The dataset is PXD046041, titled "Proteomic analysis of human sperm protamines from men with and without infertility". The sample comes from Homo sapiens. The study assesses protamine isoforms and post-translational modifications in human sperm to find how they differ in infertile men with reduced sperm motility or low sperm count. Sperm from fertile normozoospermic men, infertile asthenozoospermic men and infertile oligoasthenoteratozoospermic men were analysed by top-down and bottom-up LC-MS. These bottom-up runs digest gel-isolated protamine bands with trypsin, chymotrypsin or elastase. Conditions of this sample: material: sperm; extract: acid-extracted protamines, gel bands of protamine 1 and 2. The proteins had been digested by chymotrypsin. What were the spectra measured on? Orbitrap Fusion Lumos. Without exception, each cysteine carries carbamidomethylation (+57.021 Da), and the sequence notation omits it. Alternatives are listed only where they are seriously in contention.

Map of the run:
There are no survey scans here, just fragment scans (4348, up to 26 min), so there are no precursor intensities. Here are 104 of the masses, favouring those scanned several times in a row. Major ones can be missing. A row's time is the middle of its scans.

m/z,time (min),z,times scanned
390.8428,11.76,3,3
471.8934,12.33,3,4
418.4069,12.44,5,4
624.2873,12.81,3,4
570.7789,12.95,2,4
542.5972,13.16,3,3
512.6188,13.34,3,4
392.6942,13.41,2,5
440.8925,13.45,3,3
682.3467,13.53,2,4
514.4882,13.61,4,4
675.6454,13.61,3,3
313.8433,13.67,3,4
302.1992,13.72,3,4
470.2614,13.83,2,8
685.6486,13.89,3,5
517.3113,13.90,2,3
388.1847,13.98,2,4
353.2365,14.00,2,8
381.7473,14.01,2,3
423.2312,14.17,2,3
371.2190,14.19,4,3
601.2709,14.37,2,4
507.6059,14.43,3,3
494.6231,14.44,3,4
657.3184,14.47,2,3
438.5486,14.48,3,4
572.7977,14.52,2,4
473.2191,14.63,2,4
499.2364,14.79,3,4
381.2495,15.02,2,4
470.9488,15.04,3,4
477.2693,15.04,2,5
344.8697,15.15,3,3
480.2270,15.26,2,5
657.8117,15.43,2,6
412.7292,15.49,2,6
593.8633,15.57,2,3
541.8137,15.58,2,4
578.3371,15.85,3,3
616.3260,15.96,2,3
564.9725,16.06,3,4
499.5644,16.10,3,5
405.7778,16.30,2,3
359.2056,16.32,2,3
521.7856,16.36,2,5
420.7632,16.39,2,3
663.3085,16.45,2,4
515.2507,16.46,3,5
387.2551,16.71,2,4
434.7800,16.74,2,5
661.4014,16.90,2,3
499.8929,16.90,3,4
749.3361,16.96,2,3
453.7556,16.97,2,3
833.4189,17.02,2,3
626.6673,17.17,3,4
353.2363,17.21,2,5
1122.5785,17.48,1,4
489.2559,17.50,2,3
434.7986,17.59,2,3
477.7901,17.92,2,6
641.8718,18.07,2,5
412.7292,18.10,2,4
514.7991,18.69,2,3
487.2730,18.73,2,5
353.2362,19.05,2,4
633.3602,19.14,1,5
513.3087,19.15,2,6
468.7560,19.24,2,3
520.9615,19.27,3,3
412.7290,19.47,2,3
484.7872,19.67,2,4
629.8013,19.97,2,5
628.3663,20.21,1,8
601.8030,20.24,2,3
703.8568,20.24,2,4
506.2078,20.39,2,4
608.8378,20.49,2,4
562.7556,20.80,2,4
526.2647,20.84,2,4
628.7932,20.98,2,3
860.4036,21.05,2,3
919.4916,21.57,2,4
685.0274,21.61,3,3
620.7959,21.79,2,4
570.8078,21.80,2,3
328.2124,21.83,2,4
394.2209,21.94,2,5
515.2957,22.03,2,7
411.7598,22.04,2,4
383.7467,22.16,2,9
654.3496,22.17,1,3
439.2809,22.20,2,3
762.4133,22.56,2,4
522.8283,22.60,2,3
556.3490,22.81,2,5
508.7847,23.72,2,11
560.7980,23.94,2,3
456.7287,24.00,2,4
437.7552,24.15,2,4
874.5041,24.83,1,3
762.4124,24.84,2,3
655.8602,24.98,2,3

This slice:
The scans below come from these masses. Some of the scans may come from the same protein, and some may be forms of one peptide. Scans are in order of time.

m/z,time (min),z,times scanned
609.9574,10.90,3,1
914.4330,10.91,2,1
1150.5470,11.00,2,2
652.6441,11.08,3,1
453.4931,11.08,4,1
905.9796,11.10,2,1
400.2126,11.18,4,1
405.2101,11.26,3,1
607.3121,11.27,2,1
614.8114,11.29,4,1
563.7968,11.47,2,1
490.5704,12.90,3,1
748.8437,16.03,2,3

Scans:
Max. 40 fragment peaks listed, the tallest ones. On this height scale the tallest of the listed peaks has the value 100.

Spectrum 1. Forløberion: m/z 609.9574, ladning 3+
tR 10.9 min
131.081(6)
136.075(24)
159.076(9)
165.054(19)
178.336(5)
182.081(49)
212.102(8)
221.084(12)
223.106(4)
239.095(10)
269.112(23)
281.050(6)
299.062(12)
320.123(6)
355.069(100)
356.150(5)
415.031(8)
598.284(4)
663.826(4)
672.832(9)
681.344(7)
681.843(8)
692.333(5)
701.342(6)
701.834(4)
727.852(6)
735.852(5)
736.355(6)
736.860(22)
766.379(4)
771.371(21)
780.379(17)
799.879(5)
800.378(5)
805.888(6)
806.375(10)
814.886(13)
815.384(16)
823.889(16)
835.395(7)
Interpretation: ASASGAQKGRTQGGSQSSY
Confidence: good, 90%
Fragment annotation: a2 131.081; imm(Y) 136.075; b2 159.076; y1 182.081; b3-H2O 212.102; y2 269.112; b15-H2O 2+ 663.826; b15 2+ 672.832; y13 2+ 692.333; y14 2+ 727.852; b16 2+ 736.860; b17-H2O 2+ 771.371; b17 2+ 780.379; y16 2+ 799.879; y16 2+ iso1 800.378; b18-H2O 2+ 814.886; b18-NH3 2+ 815.384; b18 2+ 823.889; y17 2+ 835.395

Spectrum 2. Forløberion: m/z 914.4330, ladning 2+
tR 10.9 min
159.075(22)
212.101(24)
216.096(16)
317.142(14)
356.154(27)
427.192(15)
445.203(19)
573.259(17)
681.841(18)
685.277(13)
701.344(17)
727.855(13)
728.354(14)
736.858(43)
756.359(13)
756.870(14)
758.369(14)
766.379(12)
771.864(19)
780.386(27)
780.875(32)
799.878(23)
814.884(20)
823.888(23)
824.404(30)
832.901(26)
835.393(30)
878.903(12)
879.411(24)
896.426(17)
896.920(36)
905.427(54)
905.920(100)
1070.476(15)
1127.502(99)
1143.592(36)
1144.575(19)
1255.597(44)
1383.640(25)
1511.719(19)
The same neutral mass as scan 1, at another charge and at about the same time. Recurring here: that scan's b2, b16 2+, b17 2+, b18 2+, y14 2+, y16 2+ and y17 2+.
Interpretation: ASASGAQKGRTQGGSQSSY
Confidence: firm, 99%
Fragment annotation: b2 159.075; b3-H2O 212.101; int. SQ 216.096; b4 317.142; b5-H2O 356.154; b6-H2O 427.192; b6 445.203; b7 573.259; y7 685.277; b8 701.344; y14 2+ 727.855; b16-NH3 2+ 728.354; b16 2+ 736.858; y15 2+ 756.359; b9 758.369; b17-NH3 2+ 771.864; b17 2+ 780.386; y16 2+ 799.878; b18-H2O 2+ 814.884; b18 2+ 823.888; y17 2+ 835.393; y18 2+ 878.903; y18 2+ iso1 879.411; prec-H2O 2+ 905.427; prec-NH3 2+ 905.920; y10 1070.476; y11 1127.502; b12 1143.592; y12 1255.597; y13 1383.640; y15 1511.719

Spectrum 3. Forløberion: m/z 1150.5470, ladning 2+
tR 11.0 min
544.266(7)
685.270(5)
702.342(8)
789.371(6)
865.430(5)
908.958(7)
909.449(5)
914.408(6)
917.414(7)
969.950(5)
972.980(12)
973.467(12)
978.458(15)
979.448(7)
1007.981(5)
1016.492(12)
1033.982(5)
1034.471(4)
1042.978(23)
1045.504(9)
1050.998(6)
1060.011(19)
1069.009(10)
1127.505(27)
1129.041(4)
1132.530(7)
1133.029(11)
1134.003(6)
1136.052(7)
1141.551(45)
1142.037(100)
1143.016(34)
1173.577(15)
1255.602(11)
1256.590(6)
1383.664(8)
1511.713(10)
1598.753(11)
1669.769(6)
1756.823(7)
Relative to scan 2, this peptide measures about 472.23 Da heavier. The peaks in common include scan 2's y7, y11, y12, y13 and y15. Shifted by that mass, divided by the ion's charge: scan 2's b4 to 789.371 (b8 here), b7 to 1045.504 (b11 here), b8 to 1173.577 (b12 here), b16 2+ to 972.980 (b20 2+ here), b17 2+ to 1016.492 (b21 2+ here).
Interpretation: SKEQASASGAQKGRTQGGSQSSY
Confidence: firm, 99%
Fragment annotation: b5 544.266; y7 685.270; b7 702.342; b8 789.371; b18 2+ 865.430; b19 2+ 908.958; y20-NH3 2+ 969.950; b20 2+ 972.980; y20 2+ 978.458; b21-NH3 2+ 1007.981; b21 2+ 1016.492; y21-H2O 2+ 1033.982; y21-NH3 2+ 1034.471; y21 2+ 1042.978; b11 1045.504; b22-H2O 2+ 1050.998; b22 2+ 1060.011; y11 1127.505; prec-H2O 2+ 1141.551; prec-NH3 2+ 1142.037; b12 1173.577; y12 1255.602; y13 1383.664; y15 1511.713; y16 1598.753; y17 1669.769; y18 1756.823

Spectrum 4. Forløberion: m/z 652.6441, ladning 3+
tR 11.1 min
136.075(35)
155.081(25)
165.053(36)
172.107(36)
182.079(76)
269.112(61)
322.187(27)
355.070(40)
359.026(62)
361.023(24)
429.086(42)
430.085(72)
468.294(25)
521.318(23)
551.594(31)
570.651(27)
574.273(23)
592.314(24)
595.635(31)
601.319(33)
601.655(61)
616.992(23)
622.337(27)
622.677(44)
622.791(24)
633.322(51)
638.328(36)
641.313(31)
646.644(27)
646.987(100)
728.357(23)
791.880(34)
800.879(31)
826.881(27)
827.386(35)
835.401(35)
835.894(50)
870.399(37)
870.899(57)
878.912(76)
Against scan 2, the neutral mass is about 128.06 Da heavier. The peaks in common include that scan's y17 2+ and y18 2+. Moved by the same mass, divided by the ion's charge: scan 2's b16 2+ to 800.879 (b17 2+ here).
Interpretation: QASASGAQKGRTQGGSQSSY
Confidence: good, 90%
Fragment annotation: imm(Y) 136.075; a2 172.107; y1 182.079; y2 269.112; prec-H2O 3+ 646.644; b16-NH3 2+ 728.357; b17-H2O 2+ 791.880; b17 2+ 800.879; y17-NH3 2+ 826.881; y17-NH3 2+ iso1 827.386; y17 2+ 835.401; b18-NH3 2+ 835.894; y18-NH3 2+ 870.399; y18-NH3 2+ iso1 870.899; y18 2+ 878.912

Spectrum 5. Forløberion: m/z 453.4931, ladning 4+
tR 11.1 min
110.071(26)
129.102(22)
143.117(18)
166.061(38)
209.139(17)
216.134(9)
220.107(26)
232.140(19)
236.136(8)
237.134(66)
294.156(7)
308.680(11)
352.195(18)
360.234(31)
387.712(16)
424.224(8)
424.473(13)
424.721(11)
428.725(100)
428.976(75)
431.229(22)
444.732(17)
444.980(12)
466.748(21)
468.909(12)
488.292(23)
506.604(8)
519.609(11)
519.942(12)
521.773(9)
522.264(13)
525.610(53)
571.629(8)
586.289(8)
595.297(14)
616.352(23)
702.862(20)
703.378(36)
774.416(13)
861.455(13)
Interpretation: VHGLSKEQASASGAQKGR
Confidence: firm, 99%
Fragment annotation: imm(H) 110.071; a2 209.139; int. SK 216.134; y2 232.140; y4-NH3 2+ 236.136; b2 237.134; b3 294.156; y6 2+ 308.680; y7 2+ 352.195; y3 360.234; y8 2+ 387.712; y17 4+ 428.725; y17 4+ iso1 428.976; y9 2+ 431.229; y10 2+ 466.748; y14 3+ 468.909; y4 488.292; y15 3+ 506.604; y11-H2O 2+ 521.773; y11-NH3 2+ 522.264; y16 3+ 525.610; y12-H2O 2+ 586.289; y12 2+ 595.297; y6 616.352; y14 2+ 702.862; y7 703.378; y8 774.416; y9 861.455

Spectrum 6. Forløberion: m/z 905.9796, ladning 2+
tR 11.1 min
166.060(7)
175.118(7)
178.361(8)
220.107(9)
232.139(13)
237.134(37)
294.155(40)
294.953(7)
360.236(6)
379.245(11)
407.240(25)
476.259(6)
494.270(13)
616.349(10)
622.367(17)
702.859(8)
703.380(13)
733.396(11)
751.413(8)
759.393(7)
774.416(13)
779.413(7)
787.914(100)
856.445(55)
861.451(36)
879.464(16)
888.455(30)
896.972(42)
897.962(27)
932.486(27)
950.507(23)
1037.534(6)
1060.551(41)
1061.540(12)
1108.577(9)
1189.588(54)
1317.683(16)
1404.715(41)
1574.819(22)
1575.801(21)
Same neutral mass as scan 5, at another charge and at about the same time. Shared peaks include scan 5's b3, y2, y3, y6, y7, y8, y9 and y14 2+.
Interpretation: VHGLSKEQASASGAQKGR
Confidence: firm, 99%
Fragment annotation: y1 175.118; y2 232.139; b2 237.134; b3 294.155; y3 360.236; a4 379.245; b4 407.240; b5-H2O 476.259; b5 494.270; y6 616.349; b6 622.367; y14 2+ 702.859; y7 703.380; b7-H2O 733.396; b7 751.413; y15 2+ 759.393; y8 774.416; y16-NH3 2+ 779.413; y16 2+ 787.914; y17 2+ 856.445; y9 861.451; b8 879.464; prec-H2O 2+ 896.972; y10 932.486; b9 950.507; b10 1037.534; y11 1060.551; b11 1108.577; y12 1189.588; y13 1317.683; y14 1404.715; y16 1574.819

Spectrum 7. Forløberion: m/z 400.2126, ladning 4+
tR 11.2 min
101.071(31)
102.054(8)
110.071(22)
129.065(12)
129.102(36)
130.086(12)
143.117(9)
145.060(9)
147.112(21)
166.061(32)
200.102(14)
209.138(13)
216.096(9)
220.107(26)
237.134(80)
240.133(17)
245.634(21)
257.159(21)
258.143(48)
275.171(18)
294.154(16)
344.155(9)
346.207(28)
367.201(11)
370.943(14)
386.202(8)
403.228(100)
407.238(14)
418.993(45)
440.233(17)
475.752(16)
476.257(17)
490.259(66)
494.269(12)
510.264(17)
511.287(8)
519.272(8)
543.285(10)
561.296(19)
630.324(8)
Against scan 5, this peptide measures about 213.12 Da lighter. The peaks in common include that scan's b2 and b3. Moved by the same mass, divided by the ion's charge: scan 5's y3 to 147.112 (y1 here), y4 to 275.171 (y2 here), y6 to 403.228 (y4 here), y7 to 490.259 (y5 here), y7 2+ to 245.634 (y5 2+ here).
Interpretation: VHGLSKEQASASGAQK
Confidence: firm, 99%
Fragment annotation: imm(Q) 101.071; imm(E) 102.054; imm(H) 110.071; int. GA 129.065; y1-H2O 129.102; y1-NH3 130.086; int. SG 145.060; y1 147.112; int. QA 200.102; a2 209.138; int. ASG 216.096; b2 237.134; y5 2+ 245.634; y2-H2O 257.159; y2-NH3 258.143; y2 275.171; b3 294.154; int. SGAQ 344.155; y3 346.207; b7-H2O 2+ 367.201; y4-NH3 386.202; y4 403.228; b4 407.238; b8 2+ 440.233; b9 2+ 475.752; b5-H2O 476.257; y5 490.259; b5 494.269; b10-H2O 2+ 510.264; b10 2+ 519.272; y6-H2O 543.285; y6 561.296; y7-H2O 630.324

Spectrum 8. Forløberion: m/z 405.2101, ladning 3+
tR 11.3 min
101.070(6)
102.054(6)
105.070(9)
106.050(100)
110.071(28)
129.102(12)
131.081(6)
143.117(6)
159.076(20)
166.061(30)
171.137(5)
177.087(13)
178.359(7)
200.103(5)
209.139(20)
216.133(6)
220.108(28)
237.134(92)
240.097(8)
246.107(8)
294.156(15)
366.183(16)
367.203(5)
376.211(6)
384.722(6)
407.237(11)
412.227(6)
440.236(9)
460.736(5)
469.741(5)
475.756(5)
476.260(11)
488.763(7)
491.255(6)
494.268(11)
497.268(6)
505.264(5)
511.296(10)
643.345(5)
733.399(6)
Relative to scan 7, the neutral mass is about 384.21 Da lighter. Shared peaks include that scan's b2, b3, b4, b5, b8 2+ and b9 2+. Moved by the same mass: that scan's y5 to 106.050 (y1 here), y6 to 177.087 (y2 here).
Interpretation: VHGLSKEQASAS
Confidence: firm, 99%
Fragment annotation: imm(Q) 101.070; imm(E) 102.054; y1 106.050; imm(H) 110.071; y2-H2O 159.076; y2 177.087; int. QA 200.103; a2 209.139; int. SK 216.133; b2 237.134; y3-H2O 246.107; b3 294.156; b7-H2O 2+ 367.203; b7 2+ 376.211; b4 407.237; b8 2+ 440.236; y9 2+ 460.736; b9 2+ 475.756; b5-H2O 476.260; b5 494.268; b7-H2O 733.399

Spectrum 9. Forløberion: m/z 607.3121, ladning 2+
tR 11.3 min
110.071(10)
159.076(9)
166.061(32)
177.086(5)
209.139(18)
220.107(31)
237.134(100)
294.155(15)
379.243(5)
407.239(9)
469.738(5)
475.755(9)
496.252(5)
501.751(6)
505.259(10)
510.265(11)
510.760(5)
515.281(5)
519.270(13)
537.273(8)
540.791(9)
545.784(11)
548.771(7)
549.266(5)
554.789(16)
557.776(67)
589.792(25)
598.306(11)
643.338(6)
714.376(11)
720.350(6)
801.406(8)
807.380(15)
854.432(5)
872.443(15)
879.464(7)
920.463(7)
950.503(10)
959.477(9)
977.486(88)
Same neutral mass as scan 8, in a different charge state and at about the same time. Shared peaks include that scan's b2, b3, b4, b9 2+ and y2.
Interpretation: VHGLSKEQASAS
Confidence: firm, 99%
Fragment annotation: imm(H) 110.071; y2-H2O 159.076; y2 177.086; a2 209.139; b2 237.134; b3 294.155; a4 379.243; b4 407.239; b9 2+ 475.755; b10-H2O 2+ 510.265; b10-NH3 2+ 510.760; b10 2+ 519.270; b11-H2O 2+ 545.784; y11-H2O 2+ 548.771; y11-NH3 2+ 549.266; b11 2+ 554.789; y11 2+ 557.776; prec-H2O 2+ 598.306; y7 720.350; y8 807.380; b8 879.464; y9 920.463; b9 950.503; y10-H2O 959.477; y10 977.486

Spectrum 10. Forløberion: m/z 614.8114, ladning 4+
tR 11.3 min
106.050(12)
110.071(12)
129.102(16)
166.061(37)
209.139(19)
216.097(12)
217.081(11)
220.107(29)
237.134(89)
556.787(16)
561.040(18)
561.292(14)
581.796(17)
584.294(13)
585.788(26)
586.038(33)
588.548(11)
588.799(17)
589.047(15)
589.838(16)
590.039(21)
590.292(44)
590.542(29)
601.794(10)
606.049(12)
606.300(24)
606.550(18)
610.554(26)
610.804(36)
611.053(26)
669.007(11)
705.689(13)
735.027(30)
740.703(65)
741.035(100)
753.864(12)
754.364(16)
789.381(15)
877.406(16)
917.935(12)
Relative to scan 5, this peptide measures about 645.27 Da heavier. The peaks in common include scan 5's b2. Shifted by that mass, divided by the ion's charge: that scan's y2 to 877.406 (y9 here), y9 2+ to 753.864 (y16 2+ here), y10 2+ to 789.381 (y17 2+ here), y12 2+ to 917.935 (y19 2+ here), y16 3+ to 740.703 (y23 3+ here).
Interpretation: VHGLSKEQASASGAQKGRTQGGSQS
Confidence: good, 90%
Fragment annotation: y1 106.050; imm(H) 110.071; a2 209.139; y2-H2O 216.097; y2-NH3 217.081; b2 237.134; y24 4+ 590.039; y24 4+ iso1 590.292; y24 4+ iso2 590.542; prec-NH3 4+ 610.554; prec-NH3 4+ iso1 610.804; prec-NH3 4+ iso2 611.053; y23 3+ 740.703; y23 3+ iso1 741.035; y16 2+ 753.864; y16 2+ iso1 754.364; y17 2+ 789.381; y9 877.406; y19 2+ 917.935

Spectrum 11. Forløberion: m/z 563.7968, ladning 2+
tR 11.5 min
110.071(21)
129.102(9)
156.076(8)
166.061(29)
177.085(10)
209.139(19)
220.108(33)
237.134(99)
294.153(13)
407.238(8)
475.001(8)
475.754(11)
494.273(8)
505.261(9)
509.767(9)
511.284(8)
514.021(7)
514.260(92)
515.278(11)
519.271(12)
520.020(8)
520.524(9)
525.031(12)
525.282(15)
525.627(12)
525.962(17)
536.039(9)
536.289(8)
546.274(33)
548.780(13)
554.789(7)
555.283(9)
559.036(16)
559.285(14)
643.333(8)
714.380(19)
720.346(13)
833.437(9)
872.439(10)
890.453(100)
Compared with scan 8, this peptide measures about 87.03 Da lighter. The peaks in common include scan 8's b2, b3, b4, b5 and b9 2+.
Interpretation: VHGLSKEQASA
Confidence: firm, 99%
Fragment annotation: imm(H) 110.071; y2 177.085; a2 209.139; b2 237.134; b3 294.153; b4 407.238; b9 2+ 475.754; b5 494.273; y10-H2O 2+ 505.261; y10 2+ 514.260; b10 2+ 519.271; prec-H2O 2+ 554.789; prec-NH3 2+ 555.283; y7 720.346; y8 833.437; y9-H2O 872.439; y9 890.453

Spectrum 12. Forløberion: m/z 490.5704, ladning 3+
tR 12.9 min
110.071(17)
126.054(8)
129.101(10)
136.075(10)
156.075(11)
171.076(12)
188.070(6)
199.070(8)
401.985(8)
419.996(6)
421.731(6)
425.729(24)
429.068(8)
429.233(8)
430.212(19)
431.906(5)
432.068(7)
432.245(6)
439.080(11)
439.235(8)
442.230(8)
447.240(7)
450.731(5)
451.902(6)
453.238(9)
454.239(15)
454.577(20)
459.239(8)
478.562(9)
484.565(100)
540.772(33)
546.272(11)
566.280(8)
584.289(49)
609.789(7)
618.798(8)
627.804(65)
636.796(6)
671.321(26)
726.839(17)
Interpretation: QSSSTEERRLNY
Confidence: good, 90%
Fragment annotation: imm(Y) 136.075; b2-NH3 199.070; y6 2+ 425.729; prec-H2O 3+ 484.565; y8 2+ 540.772; y9 2+ 584.289; y10-H2O 2+ 618.798; y10 2+ 627.804; y11 2+ 671.321

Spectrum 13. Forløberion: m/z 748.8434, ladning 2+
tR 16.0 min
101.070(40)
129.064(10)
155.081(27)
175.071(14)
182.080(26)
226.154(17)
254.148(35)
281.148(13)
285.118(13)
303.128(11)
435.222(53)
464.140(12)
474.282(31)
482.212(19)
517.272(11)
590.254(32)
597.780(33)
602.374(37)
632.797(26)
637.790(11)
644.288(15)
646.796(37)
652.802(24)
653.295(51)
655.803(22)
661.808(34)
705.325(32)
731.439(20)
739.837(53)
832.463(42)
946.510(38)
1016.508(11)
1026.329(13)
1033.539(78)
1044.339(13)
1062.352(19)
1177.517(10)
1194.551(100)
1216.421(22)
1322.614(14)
Interpretation: SSQCSN[Deamidated]TEKRLW
Confidence: good, 85%
Lower-ranked matches: anything else (speculative, 15%)
Fragment annotation: imm(Q) 101.070; b2 175.071; b3-H2O 285.118; b3 303.128; int. CSN[Deamidated]T 464.140; y3 474.282; b10 2+ 590.254; y9 2+ 597.780; y4 602.374; b11-H2O 2+ 637.790; b11 2+ 646.796; y10-H2O 2+ 652.802; y10-NH3 2+ 653.295; y10 2+ 661.808; y11 2+ 705.325; prec-H2O 2+ 739.837; y6 832.463; y8-H2O 1016.508; y9-NH3 1177.517; y9 1194.551; y10 1322.614

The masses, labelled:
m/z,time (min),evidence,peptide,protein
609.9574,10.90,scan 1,ASASGAQKGRTQGGSQSSY,SEMG2
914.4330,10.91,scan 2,ASASGAQKGRTQGGSQSSY,SEMG2
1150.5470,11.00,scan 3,SKEQASASGAQKGRTQGGSQSSY,SEMG2
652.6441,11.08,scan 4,QASASGAQKGRTQGGSQSSY,SEMG2
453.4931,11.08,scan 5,VHGLSKEQASASGAQKGR,SEMG2
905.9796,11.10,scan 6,VHGLSKEQASASGAQKGR,SEMG2
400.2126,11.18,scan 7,VHGLSKEQASASGAQK,SEMG2
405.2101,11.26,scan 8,VHGLSKEQASAS,SEMG2
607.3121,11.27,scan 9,VHGLSKEQASAS,SEMG2
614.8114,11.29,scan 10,VHGLSKEQASASGAQKGRTQGGSQS,SEMG2
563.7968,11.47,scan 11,VHGLSKEQASA,SEMG2
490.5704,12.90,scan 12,QSSSTEERRLNY,SEMG2
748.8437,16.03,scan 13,SSQCSN[Deamidated]TEKRLW,SEMG2

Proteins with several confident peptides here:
- Scans 1, 2, 3, 4, 5, 6, 7, 8, 9, 10, 11, 12 and 13: 10 peptides of Semenogelin-2 (SEMG2, Q02383). These scans cover residues 156-194 and 469-480 of its 582 residues.